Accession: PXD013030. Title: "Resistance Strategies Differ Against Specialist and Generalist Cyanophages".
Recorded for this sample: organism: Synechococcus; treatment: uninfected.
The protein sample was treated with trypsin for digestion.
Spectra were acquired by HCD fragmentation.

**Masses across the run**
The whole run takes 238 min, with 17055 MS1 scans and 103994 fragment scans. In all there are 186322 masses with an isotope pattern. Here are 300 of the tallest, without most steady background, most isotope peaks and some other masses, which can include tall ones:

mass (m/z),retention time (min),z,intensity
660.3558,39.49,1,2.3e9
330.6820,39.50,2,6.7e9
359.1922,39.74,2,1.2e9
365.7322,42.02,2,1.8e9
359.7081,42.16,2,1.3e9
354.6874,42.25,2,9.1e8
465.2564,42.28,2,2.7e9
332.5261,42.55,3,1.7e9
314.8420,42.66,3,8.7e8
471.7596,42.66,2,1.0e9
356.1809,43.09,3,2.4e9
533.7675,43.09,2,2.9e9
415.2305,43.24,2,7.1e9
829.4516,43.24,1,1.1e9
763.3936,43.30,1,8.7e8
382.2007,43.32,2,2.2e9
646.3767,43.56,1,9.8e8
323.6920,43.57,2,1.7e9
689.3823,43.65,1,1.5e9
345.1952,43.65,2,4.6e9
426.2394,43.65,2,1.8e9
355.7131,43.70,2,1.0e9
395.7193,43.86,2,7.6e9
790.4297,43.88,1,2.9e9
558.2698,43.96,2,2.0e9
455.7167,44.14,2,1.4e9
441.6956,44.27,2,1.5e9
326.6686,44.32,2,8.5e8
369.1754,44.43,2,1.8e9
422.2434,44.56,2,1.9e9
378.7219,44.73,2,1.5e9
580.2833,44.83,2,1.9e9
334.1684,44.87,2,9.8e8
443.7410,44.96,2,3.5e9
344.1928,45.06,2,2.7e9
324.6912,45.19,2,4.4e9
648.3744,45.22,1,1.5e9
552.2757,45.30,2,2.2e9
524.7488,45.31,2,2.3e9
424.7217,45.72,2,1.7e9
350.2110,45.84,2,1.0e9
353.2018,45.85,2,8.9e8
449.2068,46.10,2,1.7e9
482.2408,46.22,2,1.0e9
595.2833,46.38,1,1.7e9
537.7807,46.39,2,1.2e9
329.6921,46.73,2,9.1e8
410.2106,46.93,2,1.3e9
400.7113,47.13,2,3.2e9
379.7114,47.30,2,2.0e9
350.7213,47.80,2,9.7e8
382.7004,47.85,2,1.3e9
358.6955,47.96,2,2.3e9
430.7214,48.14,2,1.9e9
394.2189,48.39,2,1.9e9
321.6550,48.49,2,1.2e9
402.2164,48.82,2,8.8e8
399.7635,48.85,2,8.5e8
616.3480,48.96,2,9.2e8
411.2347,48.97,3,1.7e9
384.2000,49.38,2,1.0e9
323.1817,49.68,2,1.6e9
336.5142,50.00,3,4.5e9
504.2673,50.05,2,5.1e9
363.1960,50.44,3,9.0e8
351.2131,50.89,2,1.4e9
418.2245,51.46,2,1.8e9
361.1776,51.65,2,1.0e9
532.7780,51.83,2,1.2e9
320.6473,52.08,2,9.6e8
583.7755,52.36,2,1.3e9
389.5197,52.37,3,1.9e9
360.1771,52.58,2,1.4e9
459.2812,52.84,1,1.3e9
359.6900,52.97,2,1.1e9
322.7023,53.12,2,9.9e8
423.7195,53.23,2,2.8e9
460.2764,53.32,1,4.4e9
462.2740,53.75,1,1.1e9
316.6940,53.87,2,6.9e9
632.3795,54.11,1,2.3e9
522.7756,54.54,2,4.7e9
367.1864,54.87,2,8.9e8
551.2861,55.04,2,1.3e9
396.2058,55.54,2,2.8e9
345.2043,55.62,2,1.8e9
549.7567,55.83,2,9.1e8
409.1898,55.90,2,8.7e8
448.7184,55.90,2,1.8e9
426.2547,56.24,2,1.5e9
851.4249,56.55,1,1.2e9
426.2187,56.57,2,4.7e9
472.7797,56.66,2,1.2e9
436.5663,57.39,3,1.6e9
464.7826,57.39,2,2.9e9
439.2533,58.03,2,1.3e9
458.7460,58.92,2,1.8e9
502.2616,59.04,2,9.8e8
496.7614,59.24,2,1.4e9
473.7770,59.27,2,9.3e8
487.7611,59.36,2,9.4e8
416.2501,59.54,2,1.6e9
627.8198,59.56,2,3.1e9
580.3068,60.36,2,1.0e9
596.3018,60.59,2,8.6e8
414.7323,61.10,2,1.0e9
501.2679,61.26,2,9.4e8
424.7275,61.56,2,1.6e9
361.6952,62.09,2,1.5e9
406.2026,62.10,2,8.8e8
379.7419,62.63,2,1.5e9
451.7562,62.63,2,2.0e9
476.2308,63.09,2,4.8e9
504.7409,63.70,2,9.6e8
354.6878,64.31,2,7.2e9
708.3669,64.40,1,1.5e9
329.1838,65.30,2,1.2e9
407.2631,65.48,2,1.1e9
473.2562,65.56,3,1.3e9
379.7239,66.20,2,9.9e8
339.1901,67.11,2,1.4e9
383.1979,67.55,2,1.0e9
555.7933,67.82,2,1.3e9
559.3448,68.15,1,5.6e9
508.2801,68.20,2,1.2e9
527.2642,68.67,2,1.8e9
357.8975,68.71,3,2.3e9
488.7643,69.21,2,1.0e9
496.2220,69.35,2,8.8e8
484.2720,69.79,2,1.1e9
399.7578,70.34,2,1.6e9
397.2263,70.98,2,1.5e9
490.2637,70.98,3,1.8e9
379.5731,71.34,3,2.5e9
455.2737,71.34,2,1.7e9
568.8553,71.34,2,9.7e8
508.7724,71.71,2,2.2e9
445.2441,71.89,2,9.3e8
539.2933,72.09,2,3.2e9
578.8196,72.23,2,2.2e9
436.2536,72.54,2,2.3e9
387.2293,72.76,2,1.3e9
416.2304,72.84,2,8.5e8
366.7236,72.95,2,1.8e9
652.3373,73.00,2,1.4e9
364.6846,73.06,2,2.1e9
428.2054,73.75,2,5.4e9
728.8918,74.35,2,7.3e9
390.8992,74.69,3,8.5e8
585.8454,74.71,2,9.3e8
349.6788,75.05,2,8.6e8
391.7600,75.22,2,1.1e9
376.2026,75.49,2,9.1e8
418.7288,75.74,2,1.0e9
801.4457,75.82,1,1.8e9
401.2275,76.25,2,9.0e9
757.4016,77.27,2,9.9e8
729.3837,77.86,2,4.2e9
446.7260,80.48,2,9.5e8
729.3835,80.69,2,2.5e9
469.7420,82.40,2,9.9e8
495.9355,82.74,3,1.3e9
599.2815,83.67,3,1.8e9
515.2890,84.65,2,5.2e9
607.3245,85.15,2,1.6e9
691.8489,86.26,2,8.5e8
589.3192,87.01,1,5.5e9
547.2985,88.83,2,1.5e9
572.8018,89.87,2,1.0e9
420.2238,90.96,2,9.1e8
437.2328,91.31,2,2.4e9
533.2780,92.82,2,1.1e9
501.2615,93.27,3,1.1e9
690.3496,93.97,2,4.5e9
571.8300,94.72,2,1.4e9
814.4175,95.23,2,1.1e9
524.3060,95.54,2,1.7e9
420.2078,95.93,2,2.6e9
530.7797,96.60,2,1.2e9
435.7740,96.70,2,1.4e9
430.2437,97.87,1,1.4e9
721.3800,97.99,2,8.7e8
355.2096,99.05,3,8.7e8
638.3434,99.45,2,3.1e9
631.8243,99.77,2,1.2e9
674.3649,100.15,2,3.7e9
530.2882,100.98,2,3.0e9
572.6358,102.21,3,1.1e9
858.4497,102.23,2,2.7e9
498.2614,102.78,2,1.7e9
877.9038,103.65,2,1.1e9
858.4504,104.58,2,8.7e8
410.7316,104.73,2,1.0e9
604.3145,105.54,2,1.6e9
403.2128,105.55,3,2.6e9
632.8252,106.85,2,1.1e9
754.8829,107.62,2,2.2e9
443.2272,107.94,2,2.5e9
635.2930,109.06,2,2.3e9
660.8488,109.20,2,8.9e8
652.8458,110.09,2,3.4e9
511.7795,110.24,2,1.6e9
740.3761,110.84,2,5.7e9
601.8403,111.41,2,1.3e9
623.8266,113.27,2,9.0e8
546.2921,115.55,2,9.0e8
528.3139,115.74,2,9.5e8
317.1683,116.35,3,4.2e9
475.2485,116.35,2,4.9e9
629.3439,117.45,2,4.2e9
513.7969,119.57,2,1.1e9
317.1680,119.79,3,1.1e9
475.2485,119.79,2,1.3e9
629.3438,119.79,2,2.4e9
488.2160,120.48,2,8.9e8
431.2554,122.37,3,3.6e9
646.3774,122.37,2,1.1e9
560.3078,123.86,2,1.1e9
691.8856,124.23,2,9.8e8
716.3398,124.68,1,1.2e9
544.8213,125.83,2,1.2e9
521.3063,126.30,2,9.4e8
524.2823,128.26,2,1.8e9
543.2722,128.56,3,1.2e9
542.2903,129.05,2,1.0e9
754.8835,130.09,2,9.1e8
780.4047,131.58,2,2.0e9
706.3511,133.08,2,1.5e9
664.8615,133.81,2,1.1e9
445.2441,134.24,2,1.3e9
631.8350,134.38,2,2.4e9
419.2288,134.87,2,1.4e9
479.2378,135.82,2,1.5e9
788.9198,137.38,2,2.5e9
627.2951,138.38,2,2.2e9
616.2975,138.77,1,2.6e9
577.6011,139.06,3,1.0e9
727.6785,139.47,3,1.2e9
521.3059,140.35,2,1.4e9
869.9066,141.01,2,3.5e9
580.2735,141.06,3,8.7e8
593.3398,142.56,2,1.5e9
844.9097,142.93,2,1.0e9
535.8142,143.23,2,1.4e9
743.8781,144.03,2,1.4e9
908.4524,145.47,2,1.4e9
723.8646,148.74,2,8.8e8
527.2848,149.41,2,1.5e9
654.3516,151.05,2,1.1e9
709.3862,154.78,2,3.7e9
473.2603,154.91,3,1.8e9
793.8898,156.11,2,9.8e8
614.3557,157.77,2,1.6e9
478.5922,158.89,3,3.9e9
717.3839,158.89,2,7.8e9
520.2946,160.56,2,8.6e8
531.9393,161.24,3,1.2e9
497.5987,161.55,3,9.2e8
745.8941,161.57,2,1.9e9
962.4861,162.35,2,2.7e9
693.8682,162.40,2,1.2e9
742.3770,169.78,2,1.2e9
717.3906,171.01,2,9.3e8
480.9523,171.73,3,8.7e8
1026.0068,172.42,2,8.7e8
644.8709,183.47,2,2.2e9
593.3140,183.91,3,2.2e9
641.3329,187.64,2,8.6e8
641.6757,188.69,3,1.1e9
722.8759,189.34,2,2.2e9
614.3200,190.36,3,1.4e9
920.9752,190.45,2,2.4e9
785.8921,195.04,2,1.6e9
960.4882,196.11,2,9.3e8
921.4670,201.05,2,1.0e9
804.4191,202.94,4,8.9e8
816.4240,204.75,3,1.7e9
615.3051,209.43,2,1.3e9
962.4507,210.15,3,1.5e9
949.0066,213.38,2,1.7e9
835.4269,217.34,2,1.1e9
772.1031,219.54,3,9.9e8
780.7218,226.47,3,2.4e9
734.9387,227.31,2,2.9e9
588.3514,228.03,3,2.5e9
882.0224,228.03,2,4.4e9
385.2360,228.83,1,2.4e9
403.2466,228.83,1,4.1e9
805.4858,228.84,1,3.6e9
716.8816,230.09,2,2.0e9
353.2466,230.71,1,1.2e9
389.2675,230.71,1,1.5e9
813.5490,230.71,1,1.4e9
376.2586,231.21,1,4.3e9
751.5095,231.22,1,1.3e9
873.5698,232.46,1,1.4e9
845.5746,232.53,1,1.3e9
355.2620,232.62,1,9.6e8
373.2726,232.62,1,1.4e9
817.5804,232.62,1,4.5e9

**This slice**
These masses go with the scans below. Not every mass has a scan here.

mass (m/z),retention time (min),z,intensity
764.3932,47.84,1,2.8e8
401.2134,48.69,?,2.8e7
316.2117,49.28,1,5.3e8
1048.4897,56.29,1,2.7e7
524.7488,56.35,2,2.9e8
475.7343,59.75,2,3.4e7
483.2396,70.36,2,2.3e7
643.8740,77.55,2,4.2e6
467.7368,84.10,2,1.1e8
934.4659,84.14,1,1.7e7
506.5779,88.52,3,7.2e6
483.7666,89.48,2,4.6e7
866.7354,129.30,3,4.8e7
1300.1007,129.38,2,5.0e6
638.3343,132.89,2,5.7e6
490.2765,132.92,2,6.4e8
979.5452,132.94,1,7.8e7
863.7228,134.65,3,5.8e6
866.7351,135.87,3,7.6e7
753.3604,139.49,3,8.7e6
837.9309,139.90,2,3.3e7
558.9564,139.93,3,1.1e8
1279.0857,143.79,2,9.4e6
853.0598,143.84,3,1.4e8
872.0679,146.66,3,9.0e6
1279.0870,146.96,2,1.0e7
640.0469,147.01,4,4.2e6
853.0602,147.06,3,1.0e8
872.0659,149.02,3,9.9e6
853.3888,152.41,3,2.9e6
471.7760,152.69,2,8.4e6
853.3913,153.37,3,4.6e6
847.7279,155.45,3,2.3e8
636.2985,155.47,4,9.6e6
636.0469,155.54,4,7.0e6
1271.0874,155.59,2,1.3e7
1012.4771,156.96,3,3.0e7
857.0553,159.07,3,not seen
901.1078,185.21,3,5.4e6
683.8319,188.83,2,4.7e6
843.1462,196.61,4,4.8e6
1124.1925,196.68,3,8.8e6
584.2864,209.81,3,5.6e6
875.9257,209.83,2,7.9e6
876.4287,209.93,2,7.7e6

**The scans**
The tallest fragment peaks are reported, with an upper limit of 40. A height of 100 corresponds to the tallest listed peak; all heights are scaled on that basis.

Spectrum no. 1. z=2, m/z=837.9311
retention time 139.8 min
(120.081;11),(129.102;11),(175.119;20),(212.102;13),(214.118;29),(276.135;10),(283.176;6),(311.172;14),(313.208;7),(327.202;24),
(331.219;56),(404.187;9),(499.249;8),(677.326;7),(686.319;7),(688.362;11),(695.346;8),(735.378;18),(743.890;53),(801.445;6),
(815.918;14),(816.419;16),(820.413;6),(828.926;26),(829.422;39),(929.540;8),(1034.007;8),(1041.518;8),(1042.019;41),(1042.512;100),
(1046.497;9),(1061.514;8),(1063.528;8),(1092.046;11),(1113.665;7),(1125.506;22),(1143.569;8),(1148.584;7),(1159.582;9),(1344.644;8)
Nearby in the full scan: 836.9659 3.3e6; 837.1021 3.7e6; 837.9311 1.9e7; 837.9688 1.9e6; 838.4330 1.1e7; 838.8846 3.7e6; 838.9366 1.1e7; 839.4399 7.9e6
Fragment matches: {"imm(F)": 120.081, "y1+": 175.119, "PNV internal": 311.172, "y2-H2O+": 313.208, "NVI internal": 327.202, "y2+": 331.219, "b5+": 499.249, "y6-NH3+": 686.319, "y13-NH3++": 735.378, "y13++": 743.890, "precursor-H2O++": 828.926, "precursor-NH3++": 829.422, "y9-NH3+": 1046.497, "y9+": 1063.528, "y10-NH3+": 1159.582, "b13+": 1344.644}
Sequence: STPNVINFVGAEDRR
Match confidence: 90%

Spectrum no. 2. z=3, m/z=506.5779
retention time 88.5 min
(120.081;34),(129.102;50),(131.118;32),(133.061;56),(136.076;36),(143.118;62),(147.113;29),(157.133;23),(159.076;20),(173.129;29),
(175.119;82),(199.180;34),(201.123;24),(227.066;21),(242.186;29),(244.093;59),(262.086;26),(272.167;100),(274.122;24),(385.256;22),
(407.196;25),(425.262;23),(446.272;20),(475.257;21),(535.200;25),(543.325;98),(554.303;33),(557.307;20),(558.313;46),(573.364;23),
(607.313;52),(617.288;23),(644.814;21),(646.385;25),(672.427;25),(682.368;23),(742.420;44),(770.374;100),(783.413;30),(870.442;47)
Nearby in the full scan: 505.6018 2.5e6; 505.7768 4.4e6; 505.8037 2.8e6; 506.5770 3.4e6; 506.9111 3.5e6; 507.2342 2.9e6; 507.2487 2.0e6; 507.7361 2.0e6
Fragment matches: {"y1+": 175.119, "b2+": 274.122, "y3+": 425.262, "b4+": 535.200, "y4+": 554.303, "y5+": 682.368, "y6+": 783.413, "y7+": 870.442}
Sequence: LC(+57.02)NM(+15.99)ISTQELHR
Match confidence: 99%

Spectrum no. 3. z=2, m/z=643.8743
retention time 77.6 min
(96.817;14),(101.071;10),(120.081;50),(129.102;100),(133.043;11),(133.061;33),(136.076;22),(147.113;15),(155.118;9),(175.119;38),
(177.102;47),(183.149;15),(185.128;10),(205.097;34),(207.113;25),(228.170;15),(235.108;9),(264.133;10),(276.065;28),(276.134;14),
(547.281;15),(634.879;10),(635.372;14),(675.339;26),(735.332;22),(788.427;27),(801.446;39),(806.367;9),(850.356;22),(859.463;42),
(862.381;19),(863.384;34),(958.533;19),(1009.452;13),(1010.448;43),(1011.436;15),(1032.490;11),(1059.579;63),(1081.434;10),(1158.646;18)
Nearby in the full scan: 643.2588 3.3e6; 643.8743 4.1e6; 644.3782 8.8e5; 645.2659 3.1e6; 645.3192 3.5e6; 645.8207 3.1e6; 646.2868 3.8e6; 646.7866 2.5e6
Fragment matches: {"imm(Q)": 101.071, "y1+": 175.119, "b2+": 228.170, "y5+": 547.281, "y6+": 675.339, "y7+": 788.427, "y8+": 859.463, "y9+": 958.533, "y10+": 1059.579, "y11+": 1158.646}
Sequence: KVTVAIQGESVR
Match confidence: 99%

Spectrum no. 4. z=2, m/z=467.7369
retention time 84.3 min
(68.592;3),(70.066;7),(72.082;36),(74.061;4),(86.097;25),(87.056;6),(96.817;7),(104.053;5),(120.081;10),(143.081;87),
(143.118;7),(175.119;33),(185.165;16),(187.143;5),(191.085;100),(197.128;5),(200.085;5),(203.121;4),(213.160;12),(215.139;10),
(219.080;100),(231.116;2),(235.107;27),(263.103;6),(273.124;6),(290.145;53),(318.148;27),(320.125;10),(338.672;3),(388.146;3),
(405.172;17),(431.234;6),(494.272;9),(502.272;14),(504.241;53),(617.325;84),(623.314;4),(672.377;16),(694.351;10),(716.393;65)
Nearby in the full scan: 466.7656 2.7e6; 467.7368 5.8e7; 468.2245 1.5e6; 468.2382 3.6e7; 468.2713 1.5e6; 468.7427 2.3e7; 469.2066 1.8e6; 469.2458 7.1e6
Fragment matches: {"imm(V)": 72.082, "imm(L/I)": 86.097, "imm(M)": 104.053, "y1+": 175.119, "VL-CO internal": 185.165, "a2+": 191.085, "MV-CO internal": 203.121, "VL internal": 213.160, "b2+": 219.080, "MV internal": 231.116, "y2+": 290.145, "b3+": 318.148, "y3-NH3+": 388.146, "y3+": 405.172, "b4+": 431.234, "y4+": 504.241, "y5+": 617.325, "y6+": 716.393}
Sequence: SMVLVDDR
Match confidence: 99%

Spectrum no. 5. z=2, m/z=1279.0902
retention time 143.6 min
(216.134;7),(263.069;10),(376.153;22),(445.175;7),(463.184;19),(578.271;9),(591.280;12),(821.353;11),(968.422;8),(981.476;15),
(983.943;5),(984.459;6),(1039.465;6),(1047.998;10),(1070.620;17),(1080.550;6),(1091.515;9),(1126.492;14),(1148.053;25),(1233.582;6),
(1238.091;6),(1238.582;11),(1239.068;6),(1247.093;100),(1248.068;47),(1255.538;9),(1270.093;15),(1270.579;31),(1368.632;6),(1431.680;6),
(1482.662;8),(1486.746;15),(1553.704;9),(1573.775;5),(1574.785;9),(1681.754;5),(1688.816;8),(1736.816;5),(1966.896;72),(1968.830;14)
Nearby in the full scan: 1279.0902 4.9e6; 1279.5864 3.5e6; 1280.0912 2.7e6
Fragment matches: {"SK internal": 216.134, "b2+": 263.069, "b3+": 376.153, "b4-H2O+": 445.175, "b4+": 463.184, "y5+": 578.271, "b5+": 591.280, "y8+": 821.353, "y9+": 968.422, "y19++": 983.943, "y10+": 1039.465, "y20++": 1047.998, "y21++": 1091.515, "y11+": 1126.492, "y22++": 1148.053, "precursor-CH4SO++": 1247.093, "y12+": 1255.538, "precursor-H2O++": 1270.093, "precursor-NH3++": 1270.579, "y13+": 1368.632, "b13+": 1431.680, "y14+": 1482.662, "y15+": 1553.704, "y16+": 1681.754, "b16+": 1736.816, "y19+": 1966.896}
Sequence: M(+15.99)DLSKPSTQANLESAFGGESMANR
Match confidence: 99%

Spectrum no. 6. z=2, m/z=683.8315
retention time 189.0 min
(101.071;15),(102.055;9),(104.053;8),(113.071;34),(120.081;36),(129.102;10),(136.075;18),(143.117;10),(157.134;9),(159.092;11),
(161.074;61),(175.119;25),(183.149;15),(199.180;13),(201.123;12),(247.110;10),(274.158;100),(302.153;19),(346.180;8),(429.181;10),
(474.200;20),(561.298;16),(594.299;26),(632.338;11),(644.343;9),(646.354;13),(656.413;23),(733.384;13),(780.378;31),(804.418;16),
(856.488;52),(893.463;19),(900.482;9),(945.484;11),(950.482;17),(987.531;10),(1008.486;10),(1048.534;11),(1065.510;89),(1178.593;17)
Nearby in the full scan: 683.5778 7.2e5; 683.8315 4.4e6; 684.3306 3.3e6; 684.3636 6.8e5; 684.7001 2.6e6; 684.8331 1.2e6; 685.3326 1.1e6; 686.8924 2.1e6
Fragment matches: {"imm(Q)": 101.071, "imm(M)": 104.053, "imm(F)": 120.081, "imm(W)": 159.092, "a1+": 161.074, "y1+": 175.119, "a2+": 274.158, "b2+": 302.153, "b4+": 474.200, "y5+": 594.299, "y6+": 780.378, "y7+": 893.463, "y8+": 1008.486, "y9+": 1065.510, "y10+": 1178.593}
Sequence: (+57.02)-MLGDLWSFQGR
Match confidence: 70%
Could also be: M(+57.02)LGDLWSFQGR (20%)

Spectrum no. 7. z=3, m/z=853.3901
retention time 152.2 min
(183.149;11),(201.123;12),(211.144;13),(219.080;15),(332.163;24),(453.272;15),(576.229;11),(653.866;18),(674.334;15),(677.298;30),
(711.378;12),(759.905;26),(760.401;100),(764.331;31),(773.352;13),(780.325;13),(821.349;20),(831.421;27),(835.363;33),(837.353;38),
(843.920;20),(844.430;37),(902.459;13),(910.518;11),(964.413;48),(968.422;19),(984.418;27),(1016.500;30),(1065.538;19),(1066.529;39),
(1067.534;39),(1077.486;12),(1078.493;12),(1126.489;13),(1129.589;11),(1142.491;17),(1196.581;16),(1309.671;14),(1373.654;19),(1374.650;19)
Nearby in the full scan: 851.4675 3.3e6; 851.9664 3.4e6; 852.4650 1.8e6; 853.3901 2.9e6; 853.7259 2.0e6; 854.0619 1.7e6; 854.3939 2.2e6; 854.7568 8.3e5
Fragment matches: {"a2+": 219.080, "a3+": 332.163, "y8-CH4SO+": 773.352, "y7+": 780.325, "y8+": 837.353, "y9+": 984.418, "y11-CH4SO+": 1078.493, "b22-H2O++": 1126.489, "y11+": 1142.491}
Sequence: MDLSKPSTQAN(+0.98)LESAFGGESM(+15.99)ANR
Match confidence: 30%
Could also be: MDLSKPSTQANLESAFGGESM(+15.99)ANR as its M+1 isotope (10%); MDLSKPSTQ(+0.98)ANLESAFGGESM(+15.99)ANR (10%)

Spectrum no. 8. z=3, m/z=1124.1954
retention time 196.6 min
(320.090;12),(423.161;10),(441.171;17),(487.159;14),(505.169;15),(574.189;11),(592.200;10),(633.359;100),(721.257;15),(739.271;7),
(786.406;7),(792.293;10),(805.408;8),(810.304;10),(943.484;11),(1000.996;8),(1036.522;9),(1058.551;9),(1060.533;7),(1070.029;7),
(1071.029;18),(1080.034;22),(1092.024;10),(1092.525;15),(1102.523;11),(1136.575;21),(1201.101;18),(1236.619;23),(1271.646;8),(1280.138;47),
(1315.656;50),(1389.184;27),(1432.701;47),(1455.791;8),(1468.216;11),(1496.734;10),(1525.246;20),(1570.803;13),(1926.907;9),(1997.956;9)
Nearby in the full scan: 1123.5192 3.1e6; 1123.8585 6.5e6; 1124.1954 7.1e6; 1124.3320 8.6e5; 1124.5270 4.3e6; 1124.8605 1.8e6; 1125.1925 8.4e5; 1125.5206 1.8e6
Fragment matches: {"b3+": 320.090, "b6-CH4SO+": 441.171, "b6-H2O+": 487.159, "b6+": 505.169, "b7-H2O+": 574.189, "b7+": 592.200, "y5+": 633.359, "b8-H2O+": 721.257, "b8+": 739.271, "b9-H2O+": 792.293, "y7+": 805.408, "b9+": 810.304, "y17++": 943.484, "y18++": 1000.996, "y19++": 1036.522, "y20-H2O++": 1071.029, "y20++": 1080.034, "y21++": 1136.575, "y22++": 1201.101, "y23++": 1236.619, "y24++": 1280.138, "y25++": 1315.656, "y26++": 1389.184, "y27++": 1432.701, "y13+": 1455.791, "y28++": 1468.216, "y29++": 1496.734, "y30++": 1525.246, "y14+": 1570.803}
Sequence: DGM(+15.99)GGASFASAELSADSLDDRPAVQVGDPFLEK as its M+2 isotope
Match confidence: 99%

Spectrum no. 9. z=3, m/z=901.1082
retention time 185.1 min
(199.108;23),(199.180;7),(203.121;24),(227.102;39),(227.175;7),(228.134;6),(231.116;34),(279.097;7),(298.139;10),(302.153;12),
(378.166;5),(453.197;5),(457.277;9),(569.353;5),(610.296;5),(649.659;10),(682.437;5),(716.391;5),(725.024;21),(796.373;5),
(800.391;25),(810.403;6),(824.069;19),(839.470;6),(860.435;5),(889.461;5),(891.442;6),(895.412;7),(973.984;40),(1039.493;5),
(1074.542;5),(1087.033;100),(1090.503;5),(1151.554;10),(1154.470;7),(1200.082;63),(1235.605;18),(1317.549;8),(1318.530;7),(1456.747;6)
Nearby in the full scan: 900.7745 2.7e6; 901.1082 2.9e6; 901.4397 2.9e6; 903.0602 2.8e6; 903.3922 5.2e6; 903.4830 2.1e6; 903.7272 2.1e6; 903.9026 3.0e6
Fragment matches: {"PE-CO internal": 199.108, "a2+": 203.121, "PE internal": 227.102, "b2+": 231.116, "APE internal": 298.139, "b3+": 302.153, "PEPE internal": 453.197, "b14-NH3++": 796.373, "y21+++": 800.391, "y14++": 810.403, "y22+++": 824.069, "y17++": 973.984, "y19++": 1087.033, "y20++": 1151.554, "y21++": 1200.082, "y22++": 1235.605}
Sequence: VMAPEPEPMVELEREPSALEAYGR as its M+1 isotope
Match confidence: 90%

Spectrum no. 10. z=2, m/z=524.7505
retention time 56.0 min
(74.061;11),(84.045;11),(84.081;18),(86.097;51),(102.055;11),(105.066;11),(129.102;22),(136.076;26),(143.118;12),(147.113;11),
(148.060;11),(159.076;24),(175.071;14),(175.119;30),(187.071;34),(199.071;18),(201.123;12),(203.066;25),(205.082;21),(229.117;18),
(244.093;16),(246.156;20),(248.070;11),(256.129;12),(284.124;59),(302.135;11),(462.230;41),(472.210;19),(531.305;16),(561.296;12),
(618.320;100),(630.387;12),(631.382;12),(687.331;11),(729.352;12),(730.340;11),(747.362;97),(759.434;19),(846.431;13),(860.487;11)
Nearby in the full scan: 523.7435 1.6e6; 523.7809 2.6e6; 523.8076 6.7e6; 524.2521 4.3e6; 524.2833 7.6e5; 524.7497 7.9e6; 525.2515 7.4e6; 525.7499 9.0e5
Fragment matches: {"imm(E-H2O)": 84.045, "imm(E)": 102.055, "EG-CO internal": 159.076, "a2+": 175.071, "y1+": 175.119, "EG internal": 187.071, "VE-CO internal": 201.123, "b2+": 203.066, "VE internal": 229.117, "y2+": 246.156, "b3-H2O+": 284.124, "b3+": 302.135, "y4+": 462.230, "y5+": 561.296, "y6+": 618.320, "y7-H2O+": 729.352, "y7-NH3+": 730.340, "y7+": 747.362, "y8+": 846.431}
Sequence: DSVEGVSEAR
Match confidence: 99%

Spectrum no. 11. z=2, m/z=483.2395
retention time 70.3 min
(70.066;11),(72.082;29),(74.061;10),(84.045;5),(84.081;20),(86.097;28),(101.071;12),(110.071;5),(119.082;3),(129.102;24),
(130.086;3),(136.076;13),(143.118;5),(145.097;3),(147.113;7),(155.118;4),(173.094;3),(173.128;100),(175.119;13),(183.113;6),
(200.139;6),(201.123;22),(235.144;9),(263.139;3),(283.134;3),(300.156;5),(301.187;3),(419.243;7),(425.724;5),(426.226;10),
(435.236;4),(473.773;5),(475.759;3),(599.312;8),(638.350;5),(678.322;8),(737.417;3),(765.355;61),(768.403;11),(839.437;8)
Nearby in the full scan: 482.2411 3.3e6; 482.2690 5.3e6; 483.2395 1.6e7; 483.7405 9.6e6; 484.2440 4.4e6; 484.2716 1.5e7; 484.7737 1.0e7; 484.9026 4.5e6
Fragment matches: {"imm(V)": 72.082, "a1+": 74.061, "imm(L/I)": 86.097, "a2+": 173.128, "y1+": 175.119, "b2-H2O+": 183.113, "b2+": 201.123, "y3+": 419.243, "y6+": 678.322, "y7+": 765.355}
Sequence: TVSGSDLMR
Match confidence: 99%

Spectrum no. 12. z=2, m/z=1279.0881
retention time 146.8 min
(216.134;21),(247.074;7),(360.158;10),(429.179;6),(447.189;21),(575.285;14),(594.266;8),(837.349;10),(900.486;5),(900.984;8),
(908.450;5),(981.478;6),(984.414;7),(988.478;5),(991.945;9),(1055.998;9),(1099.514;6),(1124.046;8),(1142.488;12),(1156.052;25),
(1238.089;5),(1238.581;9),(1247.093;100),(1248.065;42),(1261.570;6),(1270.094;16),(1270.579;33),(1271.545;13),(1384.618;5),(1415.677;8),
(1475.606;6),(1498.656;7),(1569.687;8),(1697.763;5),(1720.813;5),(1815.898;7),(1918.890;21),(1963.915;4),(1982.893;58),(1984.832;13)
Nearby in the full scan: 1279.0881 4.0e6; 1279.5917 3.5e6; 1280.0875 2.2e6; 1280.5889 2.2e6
Fragment matches: {"SK internal": 216.134, "b2+": 247.074, "b3+": 360.158, "b4-H2O+": 429.179, "b4+": 447.189, "b5+": 575.285, "y5+": 594.266, "y8+": 837.349, "y9+": 984.414, "b9+": 988.478, "y19++": 991.945, "y20++": 1055.998, "y21++": 1099.514, "y22-CH4SO++": 1124.046, "y11+": 1142.488, "y22++": 1156.052, "precursor-CH4SO++": 1247.093, "precursor-H2O++": 1270.094, "precursor-NH3++": 1270.579, "y12+": 1271.545, "y13+": 1384.618, "b13+": 1415.677, "y14+": 1498.656, "y15+": 1569.687, "y16+": 1697.763, "b16+": 1720.813, "y19-CH4SO+": 1918.890, "b19+": 1963.915, "y19+": 1982.893}
Sequence: MDLSKPSTQANLESAFGGESM(+15.99)ANR
Match confidence: 99%

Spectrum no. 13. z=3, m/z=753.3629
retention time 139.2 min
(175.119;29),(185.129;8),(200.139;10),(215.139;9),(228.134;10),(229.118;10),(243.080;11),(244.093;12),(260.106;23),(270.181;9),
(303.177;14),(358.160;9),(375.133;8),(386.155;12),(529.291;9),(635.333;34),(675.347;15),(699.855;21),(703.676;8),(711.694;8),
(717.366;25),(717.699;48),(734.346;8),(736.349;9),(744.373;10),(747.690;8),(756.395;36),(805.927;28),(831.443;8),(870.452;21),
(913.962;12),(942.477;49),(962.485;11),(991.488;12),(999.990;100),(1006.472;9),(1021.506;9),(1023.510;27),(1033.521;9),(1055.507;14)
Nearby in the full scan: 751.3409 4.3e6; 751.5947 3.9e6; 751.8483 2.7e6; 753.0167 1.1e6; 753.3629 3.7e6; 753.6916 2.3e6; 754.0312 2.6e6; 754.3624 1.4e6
Fragment matches: {"y1+": 175.119, "EV internal": 229.118, "b2-NH3+": 243.080, "QD internal": 244.093, "b2+": 260.106, "y2+": 303.177, "b3+": 375.133, "y8++": 529.291, "y10++": 635.333, "y11++": 699.855, "precursor-NH3+++": 747.690, "y12++": 756.395, "y13++": 805.927, "y14++": 870.452, "y15++": 913.962, "y16++": 942.477, "y17++": 999.990, "y18-NH3++": 1055.507}
Sequence: MQDGSEVLEPDENRLLEQR
Match confidence: 99%

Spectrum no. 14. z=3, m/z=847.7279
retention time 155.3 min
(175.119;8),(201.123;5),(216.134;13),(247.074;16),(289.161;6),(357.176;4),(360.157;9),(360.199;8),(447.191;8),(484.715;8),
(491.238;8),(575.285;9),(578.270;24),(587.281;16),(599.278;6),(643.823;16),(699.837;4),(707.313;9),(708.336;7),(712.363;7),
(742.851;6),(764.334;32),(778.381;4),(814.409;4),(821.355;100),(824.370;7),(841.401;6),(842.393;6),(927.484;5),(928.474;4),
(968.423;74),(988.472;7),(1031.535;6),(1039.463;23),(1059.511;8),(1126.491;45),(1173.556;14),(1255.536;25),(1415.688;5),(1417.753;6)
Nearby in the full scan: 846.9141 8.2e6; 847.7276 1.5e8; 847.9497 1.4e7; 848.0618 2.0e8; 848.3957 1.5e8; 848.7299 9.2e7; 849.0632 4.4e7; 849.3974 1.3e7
Relative to scan 12, the neutral mass is about 16.00 Da lighter. Recurring here: scan 12's b2+, b3+, b4+, b5+, b9+ and b13+. Moved by the same mass: scan 12's y5+ to 578.270, y8+ to 821.355, y9+ to 968.423, y11+ to 1126.491, y12+ to 1255.536.
Fragment matches: {"y1+": 175.119, "LS internal": 201.123, "SK internal": 216.134, "b2+": 247.074, "y2+": 289.161, "NLE internal": 357.176, "b3+": 360.157, "y3+": 360.199, "b4+": 447.191, "y9++": 484.715, "y4+": 491.238, "b5+": 575.285, "y5+": 578.270, "b11++": 587.281, "PSTQAN internal": 599.278, "b12++": 643.823, "b13-NH3++": 699.837, "y6+": 707.313, "b14-H2O++": 742.851, "y7+": 764.334, "b15-H2O++": 778.381, "y8+": 821.355, "y9+": 968.423, "b9+": 988.472, "y10+": 1039.463, "b10+": 1059.511, "y11+": 1126.491, "b11+": 1173.556, "y12+": 1255.536, "b13+": 1415.688}
Sequence: MDLSKPSTQANLESAFGGESMANR
Match confidence: 99%

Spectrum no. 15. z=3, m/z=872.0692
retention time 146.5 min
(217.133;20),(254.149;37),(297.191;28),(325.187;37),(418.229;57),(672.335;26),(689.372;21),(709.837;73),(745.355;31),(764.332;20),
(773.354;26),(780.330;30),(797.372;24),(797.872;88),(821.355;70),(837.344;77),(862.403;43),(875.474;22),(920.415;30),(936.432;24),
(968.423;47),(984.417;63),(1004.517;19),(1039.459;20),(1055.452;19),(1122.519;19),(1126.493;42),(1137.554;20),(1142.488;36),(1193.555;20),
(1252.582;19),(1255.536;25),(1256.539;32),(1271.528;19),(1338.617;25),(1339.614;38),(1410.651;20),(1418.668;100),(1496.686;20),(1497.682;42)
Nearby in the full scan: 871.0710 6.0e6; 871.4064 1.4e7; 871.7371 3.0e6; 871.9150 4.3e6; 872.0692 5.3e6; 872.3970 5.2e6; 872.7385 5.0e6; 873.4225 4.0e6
Fragment matches: {"b12++": 672.335, "y8-CH4SO+": 773.354, "y7+": 780.330, "y8+": 837.344, "y9-CH4SO+": 920.415, "y9+": 984.417, "y10+": 1055.452, "y11+": 1142.488, "y12+": 1271.528}
Sequence: (+57.02)-MDLSKPSTQANLESAFGGESM(+15.99)ANR
Match confidence: 10%
Could also be: MDLSK(+57.02)PSTQANLESAFGGESM(+15.99)ANR (10%); M(+15.99)DLSK(+57.02)PSTQANLESAFGGESMANR (5%); M(+57.02)DLSKPSTQANLESAFGGESM(+15.99)ANR (5%)

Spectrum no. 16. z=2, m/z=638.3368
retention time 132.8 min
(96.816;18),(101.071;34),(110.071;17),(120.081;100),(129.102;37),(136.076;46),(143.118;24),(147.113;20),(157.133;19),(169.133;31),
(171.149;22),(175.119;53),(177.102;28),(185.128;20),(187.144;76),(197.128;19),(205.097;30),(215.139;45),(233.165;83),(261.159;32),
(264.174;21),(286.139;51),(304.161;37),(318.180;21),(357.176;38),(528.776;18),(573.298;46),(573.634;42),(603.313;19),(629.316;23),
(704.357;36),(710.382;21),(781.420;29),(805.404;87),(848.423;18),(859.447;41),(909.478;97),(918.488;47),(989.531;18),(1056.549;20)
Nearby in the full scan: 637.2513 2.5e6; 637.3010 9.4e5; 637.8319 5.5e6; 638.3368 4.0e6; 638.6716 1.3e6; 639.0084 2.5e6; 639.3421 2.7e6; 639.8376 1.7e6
Fragment matches: -
Sequence: unidentified
Part of the spectrum fits: GDLALTTAIDER/2 at m/z 637.83, with y1+ 175.119, b3+ 286.139, y2+ 304.161, b4+ 357.176, y5+ 603.313, y6+ 704.357, y7+ 805.404, y8+ 918.488, y9+ 989.531

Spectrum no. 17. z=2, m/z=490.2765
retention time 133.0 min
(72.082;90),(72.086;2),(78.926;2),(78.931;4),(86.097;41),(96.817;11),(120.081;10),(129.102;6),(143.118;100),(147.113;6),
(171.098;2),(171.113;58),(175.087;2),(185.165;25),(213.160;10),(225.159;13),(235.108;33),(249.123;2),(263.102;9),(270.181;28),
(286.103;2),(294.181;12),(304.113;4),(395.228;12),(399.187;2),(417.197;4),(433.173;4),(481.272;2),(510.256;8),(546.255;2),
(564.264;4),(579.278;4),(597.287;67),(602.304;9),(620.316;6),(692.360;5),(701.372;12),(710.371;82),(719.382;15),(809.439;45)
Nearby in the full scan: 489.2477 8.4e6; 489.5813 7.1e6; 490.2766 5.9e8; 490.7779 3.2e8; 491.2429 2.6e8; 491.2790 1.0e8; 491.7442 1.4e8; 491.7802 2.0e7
Fragment matches: {"imm(V)": 72.082, "imm(L/I)": 86.097, "imm(F)": 120.081, "y1-H2O+": 129.102, "a2+": 143.118, "y1+": 147.113, "b2+": 171.113, "LV-CO internal": 185.165, "LV internal": 213.160, "TF internal": 249.123, "b3+": 270.181, "SDT-H2O internal": 286.103, "y2+": 294.181, "SDT internal": 304.113, "y3+": 395.228, "LSDT internal": 417.197, "precursor-H2O++": 481.272, "y4+": 510.256, "y5-H2O+": 579.278, "y5+": 597.287, "y6-H2O+": 692.360, "y6+": 710.371, "y7+": 809.439}
Sequence: GLVLSDTFK
Match confidence: 99%

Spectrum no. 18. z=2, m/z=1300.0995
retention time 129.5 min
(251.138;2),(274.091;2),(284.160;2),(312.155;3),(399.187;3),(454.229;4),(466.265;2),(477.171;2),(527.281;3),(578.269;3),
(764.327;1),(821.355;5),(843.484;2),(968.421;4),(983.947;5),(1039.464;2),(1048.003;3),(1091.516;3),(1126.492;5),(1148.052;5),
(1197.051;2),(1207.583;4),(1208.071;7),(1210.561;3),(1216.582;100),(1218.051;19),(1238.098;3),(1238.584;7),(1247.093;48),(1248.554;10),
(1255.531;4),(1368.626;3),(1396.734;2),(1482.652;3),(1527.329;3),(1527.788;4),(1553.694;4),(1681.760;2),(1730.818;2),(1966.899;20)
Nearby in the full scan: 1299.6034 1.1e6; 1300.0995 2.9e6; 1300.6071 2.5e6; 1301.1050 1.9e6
Compared with scan 5, this peptide measures about 42.02 Da heavier. Recurring here: that scan's y14+, y15+, y16+, y19+, y19++, y20++, y21++ and y22++.
Fragment matches: {"y5+": 578.269, "y7+": 764.327, "y8+": 821.355, "y9+": 968.421, "y19++": 983.947, "y10+": 1039.464, "y20++": 1048.003, "y21++": 1091.516, "y11+": 1126.492, "y22++": 1148.052, "y23-NH3++": 1197.051, "y12+": 1255.531, "y13+": 1368.626, "y14+": 1482.652, "y15+": 1553.694, "y16+": 1681.760, "y19+": 1966.899}
Sequence: (+42.01)-M(+15.99)DLSKPSTQANLESAFGGESMANR
Match confidence: 90%

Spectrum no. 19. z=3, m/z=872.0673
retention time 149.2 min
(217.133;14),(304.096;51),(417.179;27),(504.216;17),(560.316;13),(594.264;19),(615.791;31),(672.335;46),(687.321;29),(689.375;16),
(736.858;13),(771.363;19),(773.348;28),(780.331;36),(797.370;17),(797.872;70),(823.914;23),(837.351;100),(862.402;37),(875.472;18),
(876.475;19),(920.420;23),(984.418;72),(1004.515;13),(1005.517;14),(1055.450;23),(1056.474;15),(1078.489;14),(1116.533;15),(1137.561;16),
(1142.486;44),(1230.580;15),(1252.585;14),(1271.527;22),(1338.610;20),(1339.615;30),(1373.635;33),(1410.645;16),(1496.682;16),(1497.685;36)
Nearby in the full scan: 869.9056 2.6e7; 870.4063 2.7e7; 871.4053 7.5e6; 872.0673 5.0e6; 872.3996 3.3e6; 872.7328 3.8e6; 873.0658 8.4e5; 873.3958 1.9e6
Against scan 12, this peptide measures about 57.02 Da heavier. Shared peaks include that scan's y5+, y8+, y9+, y11+ and y12+. Moved by the same mass: that scan's b2+ to 304.096, b3+ to 417.179, b4+ to 504.216.
Fragment matches: {"b2+": 304.096, "b3+": 417.179, "b4+": 504.216, "y5+": 594.264, "b11++": 615.791, "b12++": 672.335, "b13++": 736.858, "b14-H2O++": 771.363, "y8-CH4SO+": 773.348, "y7+": 780.331, "y8+": 837.351, "y9-CH4SO+": 920.420, "y9+": 984.418, "y10+": 1055.450, "y11-CH4SO+": 1078.489, "b10+": 1116.533, "y11+": 1142.486, "b11+": 1230.580, "y12+": 1271.527}
Sequence: (+57.02)-MDLSKPSTQANLESAFGGESM(+15.99)ANR
Match confidence: 50%
Could also be: MD(+57.02)LSKPSTQANLESAFGGESM(+15.99)ANR (10%); M(+57.02)DLSKPSTQANLESAFGGESM(+15.99)ANR (10%)

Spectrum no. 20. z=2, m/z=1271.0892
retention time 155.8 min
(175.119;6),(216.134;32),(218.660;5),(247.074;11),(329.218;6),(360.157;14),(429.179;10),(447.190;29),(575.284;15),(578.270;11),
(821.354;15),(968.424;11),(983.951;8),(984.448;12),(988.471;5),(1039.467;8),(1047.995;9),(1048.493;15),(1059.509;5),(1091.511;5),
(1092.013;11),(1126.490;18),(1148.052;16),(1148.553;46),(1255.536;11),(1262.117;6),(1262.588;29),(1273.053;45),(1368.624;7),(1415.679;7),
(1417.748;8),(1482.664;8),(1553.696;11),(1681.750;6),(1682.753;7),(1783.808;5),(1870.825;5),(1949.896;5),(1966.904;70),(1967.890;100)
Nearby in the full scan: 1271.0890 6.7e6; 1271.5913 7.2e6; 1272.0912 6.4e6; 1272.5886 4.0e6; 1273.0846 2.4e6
Same neutral mass as scan 14, at another charge and at about the same time. Shared peaks include scan 14's b13+, y1+, y5+, y8+, y9+, y10+, y11+ and y12+.
Fragment matches: {"y1+": 175.119, "SK internal": 216.134, "b2+": 247.074, "LSK internal": 329.218, "b3+": 360.157, "b4-H2O+": 429.179, "b4+": 447.190, "b5+": 575.284, "y5+": 578.270, "y8+": 821.354, "y9+": 968.424, "y19++": 983.951, "y19++ 13C": 984.448, "b9+": 988.471, "y10+": 1039.467, "y20++": 1047.995, "y20++ 13C": 1048.493, "b10+": 1059.509, "y11+": 1126.490, "y22++": 1148.052, "y12+": 1255.536, "y13+": 1368.624, "b13+": 1415.679, "y14+": 1482.664, "y15+": 1553.696, "y16+": 1681.750, "y16+ 13C": 1682.753}
Sequence: MDLSKPSTQANLESAFGGESMANR
Match confidence: 99%

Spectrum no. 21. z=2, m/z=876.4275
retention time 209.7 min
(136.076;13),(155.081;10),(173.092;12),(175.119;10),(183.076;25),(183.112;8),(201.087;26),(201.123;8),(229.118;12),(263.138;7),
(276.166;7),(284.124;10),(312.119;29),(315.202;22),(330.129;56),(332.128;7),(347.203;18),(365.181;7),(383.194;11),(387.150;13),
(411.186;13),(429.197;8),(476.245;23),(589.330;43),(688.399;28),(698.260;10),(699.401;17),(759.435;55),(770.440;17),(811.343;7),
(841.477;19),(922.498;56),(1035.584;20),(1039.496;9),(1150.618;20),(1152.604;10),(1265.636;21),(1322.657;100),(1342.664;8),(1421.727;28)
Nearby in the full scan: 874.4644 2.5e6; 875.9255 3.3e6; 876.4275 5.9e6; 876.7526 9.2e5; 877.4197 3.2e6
Fragment matches: {"imm(Y)": 136.076, "a2+": 173.092, "y1+": 175.119, "b2-H2O+": 183.076, "b2+": 201.087, "EV-CO internal": 201.123, "EV internal": 229.118, "y2+": 276.166, "b3-H2O+": 312.119, "b3+": 330.129, "y3+": 347.203, "VGDD internal": 387.150, "b4-H2O+": 411.186, "b4+": 429.197, "y4+": 476.245, "y5+": 589.330, "y6+": 688.399, "b7-H2O+": 698.260, "y7+": 759.435, "b8-H2O+": 811.343, "y8+": 922.498, "y9+": 1035.584, "y10+": 1150.618, "y11+": 1265.636, "y12+": 1322.657, "y13+": 1421.727}
Sequence: EAEVGDDLYAVLEATR as its M+1 isotope
Match confidence: 99%

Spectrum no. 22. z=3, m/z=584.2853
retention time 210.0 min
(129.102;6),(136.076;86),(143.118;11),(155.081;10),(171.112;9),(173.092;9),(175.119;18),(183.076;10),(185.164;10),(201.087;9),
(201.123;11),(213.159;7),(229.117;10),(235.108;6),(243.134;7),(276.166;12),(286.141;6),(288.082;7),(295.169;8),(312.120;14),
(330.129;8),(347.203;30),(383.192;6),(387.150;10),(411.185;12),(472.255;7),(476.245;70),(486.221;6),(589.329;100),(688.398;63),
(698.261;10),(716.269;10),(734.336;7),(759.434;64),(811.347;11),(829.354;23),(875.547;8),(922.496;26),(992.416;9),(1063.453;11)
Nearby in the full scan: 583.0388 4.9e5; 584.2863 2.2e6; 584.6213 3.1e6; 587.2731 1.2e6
Fragment matches: {"imm(Y)": 136.076, "AV-CO internal": 143.118, "AV internal": 171.112, "a2+": 173.092, "y1+": 175.119, "b2-H2O+": 183.076, "VL-CO internal": 185.164, "b2+": 201.087, "EV-CO internal": 201.123, "VL internal": 213.159, "EV internal": 229.117, "YA internal": 235.108, "LE internal": 243.134, "y2+": 276.166, "EVG internal": 286.141, "GDD internal": 288.082, "y5++": 295.169, "b3-H2O+": 312.120, "b3+": 330.129, "y3+": 347.203, "VGDD internal": 387.150, "b4-H2O+": 411.185, "y4+": 476.245, "b5+": 486.221, "y5+": 589.329, "y6+": 688.398, "b7-H2O+": 698.261, "b7+": 716.269, "y7+": 759.434, "b8-H2O+": 811.347, "b8+": 829.354, "y8+": 922.496, "b9+": 992.416, "b10+": 1063.453}
Sequence: EAEVGDDLYAVLEATR
Match confidence: 99%

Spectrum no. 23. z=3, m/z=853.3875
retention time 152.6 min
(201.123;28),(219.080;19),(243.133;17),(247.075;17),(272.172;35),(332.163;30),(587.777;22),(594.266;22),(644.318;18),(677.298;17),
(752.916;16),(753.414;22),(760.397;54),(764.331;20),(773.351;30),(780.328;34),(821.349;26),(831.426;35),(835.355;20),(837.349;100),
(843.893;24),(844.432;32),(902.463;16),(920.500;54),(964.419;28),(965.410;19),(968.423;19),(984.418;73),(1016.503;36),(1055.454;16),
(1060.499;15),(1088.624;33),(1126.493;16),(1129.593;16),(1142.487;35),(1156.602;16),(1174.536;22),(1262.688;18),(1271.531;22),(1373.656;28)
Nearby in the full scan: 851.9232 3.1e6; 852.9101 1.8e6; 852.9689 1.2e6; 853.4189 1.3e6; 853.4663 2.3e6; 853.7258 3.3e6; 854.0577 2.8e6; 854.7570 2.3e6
Relative to scan 12, this peptide measures about 0.98 Da heavier. Shared peaks include that scan's b2+, y5+, y8+, y9+, y11+ and y12+.
Fragment matches: {"LS internal": 201.123, "a2+": 219.080, "LE internal": 243.133, "b2+": 247.075, "a3+": 332.163, "b11++": 587.777, "y5+": 594.266, "b12++": 644.318, "y8-CH4SO+": 773.351, "y7+": 780.328, "y8+": 837.349, "y9+": 984.418, "y10+": 1055.454, "b10+": 1060.499, "b22-H2O++": 1126.493, "y11+": 1142.487, "b11+": 1174.536, "y12+": 1271.531}
Sequence: MDLSKPSTQ(+0.98)ANLESAFGGESM(+15.99)ANR
Match confidence: 75%
Could also be: MDLSKPSTQAN(+0.98)LESAFGGESM(+15.99)ANR (5%)

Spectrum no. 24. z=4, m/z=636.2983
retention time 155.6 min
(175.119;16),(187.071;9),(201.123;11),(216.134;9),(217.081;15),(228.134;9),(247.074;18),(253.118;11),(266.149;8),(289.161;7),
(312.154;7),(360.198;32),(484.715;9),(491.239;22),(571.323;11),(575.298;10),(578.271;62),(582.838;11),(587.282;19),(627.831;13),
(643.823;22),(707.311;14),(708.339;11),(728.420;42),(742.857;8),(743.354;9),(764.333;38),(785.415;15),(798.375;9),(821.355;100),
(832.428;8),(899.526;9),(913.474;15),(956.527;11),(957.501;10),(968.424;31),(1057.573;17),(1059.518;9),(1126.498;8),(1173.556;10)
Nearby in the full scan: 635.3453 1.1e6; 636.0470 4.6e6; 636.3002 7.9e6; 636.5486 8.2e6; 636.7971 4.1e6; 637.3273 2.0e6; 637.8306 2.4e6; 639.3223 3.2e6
Fragment matches: {"y1+": 175.119, "GE internal": 187.071, "LS internal": 201.123, "SK internal": 216.134, "ES internal": 217.081, "NL internal": 228.134, "b2+": 247.074, "y2+": 289.161, "y3+": 360.198, "y9++": 484.715, "y4+": 491.239, "y5+": 578.271, "b11++": 587.282, "b12++": 643.823, "y6+": 707.311, "b13++": 708.339, "b14-H2O++": 742.857, "b14-NH3++": 743.354, "y7+": 764.333, "y8+": 821.355, "y9+": 968.424, "b10+": 1059.518, "y11+": 1126.498, "b11+": 1173.556}
Sequence: MDLSKPSTQANLESAFGGESMANR as its M+1 isotope
Match confidence: 99%

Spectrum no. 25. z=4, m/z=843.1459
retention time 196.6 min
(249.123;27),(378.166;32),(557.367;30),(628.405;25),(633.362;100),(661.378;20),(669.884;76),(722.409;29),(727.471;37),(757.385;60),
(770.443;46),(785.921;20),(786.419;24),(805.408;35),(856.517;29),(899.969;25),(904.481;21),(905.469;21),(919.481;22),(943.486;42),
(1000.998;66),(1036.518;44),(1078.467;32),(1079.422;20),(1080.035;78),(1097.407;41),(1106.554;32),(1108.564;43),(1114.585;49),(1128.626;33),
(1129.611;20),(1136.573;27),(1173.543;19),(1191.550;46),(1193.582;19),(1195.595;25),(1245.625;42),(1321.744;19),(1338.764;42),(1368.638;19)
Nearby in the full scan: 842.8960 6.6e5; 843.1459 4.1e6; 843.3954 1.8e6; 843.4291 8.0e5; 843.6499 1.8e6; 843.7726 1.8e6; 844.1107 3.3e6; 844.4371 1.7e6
Fragment matches: {"y5+": 633.362, "y14++": 785.921, "y14++ 13C": 786.419, "y7+": 805.408, "y16++": 899.969, "y8+": 904.481, "y17++": 943.486, "y18++": 1000.998, "y19++": 1036.518, "y20++": 1080.035, "y10-NH3+": 1114.585, "y21++": 1136.573}
Sequence: DGM(+15.99)GGASFASAELSADSLDDRPAVQVGDPFLEK as its M+1 isotope
Match confidence: 90%

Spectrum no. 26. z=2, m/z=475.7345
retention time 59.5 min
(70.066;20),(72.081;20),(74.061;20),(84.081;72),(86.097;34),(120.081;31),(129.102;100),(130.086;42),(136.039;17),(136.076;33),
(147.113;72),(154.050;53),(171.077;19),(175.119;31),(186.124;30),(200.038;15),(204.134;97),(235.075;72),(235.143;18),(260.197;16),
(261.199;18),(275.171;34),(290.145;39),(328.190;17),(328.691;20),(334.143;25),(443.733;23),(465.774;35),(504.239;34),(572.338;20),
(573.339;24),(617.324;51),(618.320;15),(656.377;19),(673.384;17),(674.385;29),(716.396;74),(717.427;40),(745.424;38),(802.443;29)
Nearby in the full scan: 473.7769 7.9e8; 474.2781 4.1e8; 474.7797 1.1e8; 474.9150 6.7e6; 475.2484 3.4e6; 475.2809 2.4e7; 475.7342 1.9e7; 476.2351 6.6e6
Relative to scan 4, the neutral mass is about 16.00 Da heavier. Recurring here: that scan's y1+, y2+, y4+, y5+ and y6+. Moved by the same mass: that scan's b2+ to 235.075, b3+ to 334.143.
Fragment matches: {"imm(V)": 72.081, "imm(L/I)": 86.097, "b2-CH4SO+": 171.077, "y1+": 175.119, "b2+": 235.075, "y2+": 290.145, "b3+": 334.143, "precursor-CH4SO++": 443.733, "y4+": 504.239, "y5+": 617.324, "y6+": 716.396}
Sequence: SM(+15.99)VLVDDR
Match confidence: 99%

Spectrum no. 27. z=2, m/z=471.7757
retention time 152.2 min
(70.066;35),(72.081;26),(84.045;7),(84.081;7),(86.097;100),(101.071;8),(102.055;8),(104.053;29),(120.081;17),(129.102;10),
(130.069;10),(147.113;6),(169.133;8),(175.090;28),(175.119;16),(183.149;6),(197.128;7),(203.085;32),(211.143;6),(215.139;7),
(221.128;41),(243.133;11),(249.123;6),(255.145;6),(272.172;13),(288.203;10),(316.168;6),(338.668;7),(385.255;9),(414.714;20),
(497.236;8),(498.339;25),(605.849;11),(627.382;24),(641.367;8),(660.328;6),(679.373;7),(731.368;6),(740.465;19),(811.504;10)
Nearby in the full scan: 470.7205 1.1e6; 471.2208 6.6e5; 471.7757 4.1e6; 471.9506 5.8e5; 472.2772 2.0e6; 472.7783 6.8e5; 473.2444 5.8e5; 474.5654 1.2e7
Fragment matches: {"imm(P)": 70.066, "imm(E-H2O)": 84.045, "imm(L/I)": 86.097, "imm(E)": 102.055, "imm(M)": 104.053, "a2+": 175.090, "y1+": 175.119, "LP-CO internal": 183.149, "b2+": 203.085, "LP internal": 211.143, "LE-CO internal": 215.139, "LE internal": 243.133, "y2-NH3+": 255.145, "y2+": 272.172, "b3+": 316.168, "y3+": 385.255, "y4+": 498.339, "y5+": 627.382, "y6+": 740.465, "y7+": 811.504}
Sequence: MALELLPR
Match confidence: 99%

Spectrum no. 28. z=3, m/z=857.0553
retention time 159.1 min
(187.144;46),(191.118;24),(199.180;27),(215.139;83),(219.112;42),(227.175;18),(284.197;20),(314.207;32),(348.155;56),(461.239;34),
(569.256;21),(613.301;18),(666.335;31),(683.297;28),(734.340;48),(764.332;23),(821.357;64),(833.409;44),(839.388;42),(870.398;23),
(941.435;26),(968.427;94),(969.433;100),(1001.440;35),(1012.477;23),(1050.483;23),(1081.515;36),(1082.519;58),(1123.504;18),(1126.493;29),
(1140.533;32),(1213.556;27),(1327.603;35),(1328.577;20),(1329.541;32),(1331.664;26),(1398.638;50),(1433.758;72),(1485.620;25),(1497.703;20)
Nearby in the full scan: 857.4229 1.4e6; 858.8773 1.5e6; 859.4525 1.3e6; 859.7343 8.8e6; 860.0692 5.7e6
Fragment matches: {"y7+": 764.332, "y8+": 821.357, "b8-H2O+": 870.398, "y9+": 968.427, "y9+ 13C": 969.433, "y11+": 1126.493}
Sequence: MDLSKPS(+27.99)TQANLESAFGGESMANR
Match confidence: 10%
Could also be: MDLS(+27.99)KPSTQANLESAFGGESMANR (10%); MDLSKPST(+27.99)QANLESAFGGESMANR (5%)

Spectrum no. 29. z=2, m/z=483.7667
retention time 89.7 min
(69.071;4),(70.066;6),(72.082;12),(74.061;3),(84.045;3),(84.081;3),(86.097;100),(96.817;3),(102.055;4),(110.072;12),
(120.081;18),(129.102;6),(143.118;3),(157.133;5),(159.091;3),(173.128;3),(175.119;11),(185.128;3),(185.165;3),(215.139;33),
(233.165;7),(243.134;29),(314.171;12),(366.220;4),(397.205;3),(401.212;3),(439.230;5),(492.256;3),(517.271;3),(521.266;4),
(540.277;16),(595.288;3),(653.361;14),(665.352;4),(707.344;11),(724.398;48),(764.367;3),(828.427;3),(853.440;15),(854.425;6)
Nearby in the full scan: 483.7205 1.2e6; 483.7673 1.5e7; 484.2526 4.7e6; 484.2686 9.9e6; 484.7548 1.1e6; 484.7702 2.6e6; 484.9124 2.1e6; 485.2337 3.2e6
Fragment matches: {"imm(T)": 74.061, "imm(E-H2O)": 84.045, "imm(L/I)": 86.097, "imm(E)": 102.055, "AL-CO internal": 157.133, "y1+": 175.119, "AL internal": 185.128, "a2+": 215.139, "b2+": 243.134, "b3+": 314.171, "y3+": 439.230, "y4+": 540.277, "y5+": 653.361, "y6+": 724.398, "y7+": 853.440}
Sequence: IEALTYTR
Match confidence: 99%

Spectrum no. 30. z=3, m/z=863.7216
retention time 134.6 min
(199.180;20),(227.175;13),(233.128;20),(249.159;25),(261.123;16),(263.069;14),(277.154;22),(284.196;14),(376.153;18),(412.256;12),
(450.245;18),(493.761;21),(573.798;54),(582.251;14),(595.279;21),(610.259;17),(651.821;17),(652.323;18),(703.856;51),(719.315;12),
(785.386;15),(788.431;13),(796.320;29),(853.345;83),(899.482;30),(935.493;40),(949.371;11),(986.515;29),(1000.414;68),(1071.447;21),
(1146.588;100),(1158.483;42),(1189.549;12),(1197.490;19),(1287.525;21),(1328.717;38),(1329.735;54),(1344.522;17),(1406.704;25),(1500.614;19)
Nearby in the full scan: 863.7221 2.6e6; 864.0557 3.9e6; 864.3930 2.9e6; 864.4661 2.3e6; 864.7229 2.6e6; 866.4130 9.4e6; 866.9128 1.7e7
Fragment matches: {"b2+": 263.069, "b3+": 376.153, "b11++": 595.279, "y5+": 610.259, "b12++": 651.821, "b12++ 13C": 652.323, "y7+": 796.320, "y8+": 853.345, "y9+": 1000.414, "y10+": 1071.447, "y11+": 1158.483, "b11+": 1189.549, "y12+": 1287.525}
Sequence: M(+15.99)DLSKPSTQANLESAFGGESM(+31.99)ANR
Match confidence: 40%

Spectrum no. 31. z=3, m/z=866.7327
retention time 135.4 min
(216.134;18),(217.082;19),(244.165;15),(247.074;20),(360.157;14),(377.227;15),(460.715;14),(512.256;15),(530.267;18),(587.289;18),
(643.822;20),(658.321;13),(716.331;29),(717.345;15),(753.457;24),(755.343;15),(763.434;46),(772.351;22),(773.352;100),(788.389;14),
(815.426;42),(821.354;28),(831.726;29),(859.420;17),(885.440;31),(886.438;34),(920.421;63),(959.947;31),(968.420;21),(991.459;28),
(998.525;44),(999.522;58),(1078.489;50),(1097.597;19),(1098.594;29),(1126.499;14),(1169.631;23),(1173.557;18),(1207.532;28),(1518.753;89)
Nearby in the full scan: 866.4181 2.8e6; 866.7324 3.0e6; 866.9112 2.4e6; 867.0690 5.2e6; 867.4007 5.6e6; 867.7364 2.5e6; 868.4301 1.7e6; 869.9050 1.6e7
Fragment matches: -
Sequence: none found

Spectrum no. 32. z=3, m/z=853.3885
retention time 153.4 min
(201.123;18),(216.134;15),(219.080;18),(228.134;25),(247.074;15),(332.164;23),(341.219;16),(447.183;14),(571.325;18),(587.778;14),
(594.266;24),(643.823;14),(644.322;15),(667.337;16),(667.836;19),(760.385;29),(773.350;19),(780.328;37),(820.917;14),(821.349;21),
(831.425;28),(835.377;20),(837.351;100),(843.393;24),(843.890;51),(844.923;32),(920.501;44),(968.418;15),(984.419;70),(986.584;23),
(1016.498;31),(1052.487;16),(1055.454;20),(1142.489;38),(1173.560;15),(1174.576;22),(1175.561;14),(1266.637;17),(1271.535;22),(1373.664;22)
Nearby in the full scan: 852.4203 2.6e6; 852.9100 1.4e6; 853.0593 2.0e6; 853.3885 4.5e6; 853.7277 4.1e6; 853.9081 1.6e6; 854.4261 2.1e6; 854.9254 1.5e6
Fragment matches: {"LS internal": 201.123, "SK internal": 216.134, "a2+": 219.080, "NL internal": 228.134, "b2+": 247.074, "a3+": 332.164, "y5+": 594.266, "b12++": 643.823, "b12++ 13C": 644.322, "y8-CH4SO+": 773.350, "y7+": 780.328, "y8+": 837.351, "b8-NH3+": 843.393, "y9+": 984.419, "y10+": 1055.454, "y11+": 1142.489, "b11+": 1173.560, "y12+": 1271.535}
Sequence: MDLSKPSTQANLESAFGGESM(+15.99)ANR as its M+1 isotope
Match confidence: 35%
Could also be: MDLSKPSTQAN(+0.98)LESAFGGESM(+15.99)ANR (20%); MDLSKPSTQ(+0.98)ANLESAFGGESM(+15.99)ANR (15%)

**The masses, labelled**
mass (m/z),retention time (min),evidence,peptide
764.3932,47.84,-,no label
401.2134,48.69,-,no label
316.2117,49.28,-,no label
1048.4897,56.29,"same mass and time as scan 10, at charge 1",DSVEGVSEAR
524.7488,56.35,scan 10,DSVEGVSEAR
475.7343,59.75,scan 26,SM(+15.99)VLVDDR
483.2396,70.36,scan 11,TVSGSDLMR
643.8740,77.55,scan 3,KVTVAIQGESVR
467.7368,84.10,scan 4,SMVLVDDR
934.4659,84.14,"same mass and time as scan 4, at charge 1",SMVLVDDR
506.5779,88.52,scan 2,LC(+57.02)NM(+15.99)ISTQELHR
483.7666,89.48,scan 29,IEALTYTR
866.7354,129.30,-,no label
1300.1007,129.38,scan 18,(+42.01)-M(+15.99)DLSKPSTQANLESAFGGESMANR
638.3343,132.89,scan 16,no label
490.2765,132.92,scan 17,GLVLSDTFK
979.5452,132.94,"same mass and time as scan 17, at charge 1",GLVLSDTFK
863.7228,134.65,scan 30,M(+15.99)DLSKPSTQANLESAFGGESM(+31.99)ANR (only a guess)
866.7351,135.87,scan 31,no label
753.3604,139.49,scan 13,MQDGSEVLEPDENRLLEQR
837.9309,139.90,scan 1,STPNVINFVGAEDRR
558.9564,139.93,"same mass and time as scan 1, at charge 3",STPNVINFVGAEDRR
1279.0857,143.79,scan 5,M(+15.99)DLSKPSTQANLESAFGGESMANR
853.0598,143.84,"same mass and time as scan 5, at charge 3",M(+15.99)DLSKPSTQANLESAFGGESMANR
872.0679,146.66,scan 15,(+57.02)-MDLSKPSTQANLESAFGGESM(+15.99)ANR (only a guess)
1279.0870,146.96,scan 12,MDLSKPSTQANLESAFGGESM(+15.99)ANR
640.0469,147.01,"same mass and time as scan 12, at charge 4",MDLSKPSTQANLESAFGGESM(+15.99)ANR
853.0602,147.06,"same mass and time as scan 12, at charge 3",MDLSKPSTQANLESAFGGESM(+15.99)ANR
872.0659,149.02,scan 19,(+57.02)-MDLSKPSTQANLESAFGGESM(+15.99)ANR (uncertain)
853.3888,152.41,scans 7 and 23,MDLSKPSTQ(+0.98)ANLESAFGGESM(+15.99)ANR (uncertain)
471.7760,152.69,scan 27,MALELLPR
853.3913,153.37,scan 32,MDLSKPSTQANLESAFGGESM(+15.99)ANR as its M+1 isotope (only a guess)
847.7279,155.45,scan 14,MDLSKPSTQANLESAFGGESMANR
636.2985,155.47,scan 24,MDLSKPSTQANLESAFGGESMANR as its M+1 isotope
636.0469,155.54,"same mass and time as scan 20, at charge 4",MDLSKPSTQANLESAFGGESMANR
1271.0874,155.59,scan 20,MDLSKPSTQANLESAFGGESMANR
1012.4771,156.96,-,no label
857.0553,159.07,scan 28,MDLSKPS(+27.99)TQANLESAFGGESMANR (only a guess)
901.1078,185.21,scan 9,VMAPEPEPMVELEREPSALEAYGR as its M+1 isotope
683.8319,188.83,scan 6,(+57.02)-MLGDLWSFQGR (site uncertain)
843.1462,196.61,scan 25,DGM(+15.99)GGASFASAELSADSLDDRPAVQVGDPFLEK as its M+1 isotope
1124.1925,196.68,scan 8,DGM(+15.99)GGASFASAELSADSLDDRPAVQVGDPFLEK as its M+2 isotope
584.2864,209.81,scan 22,EAEVGDDLYAVLEATR
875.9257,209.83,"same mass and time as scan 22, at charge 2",EAEVGDDLYAVLEATR
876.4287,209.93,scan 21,EAEVGDDLYAVLEATR as its M+1 isotope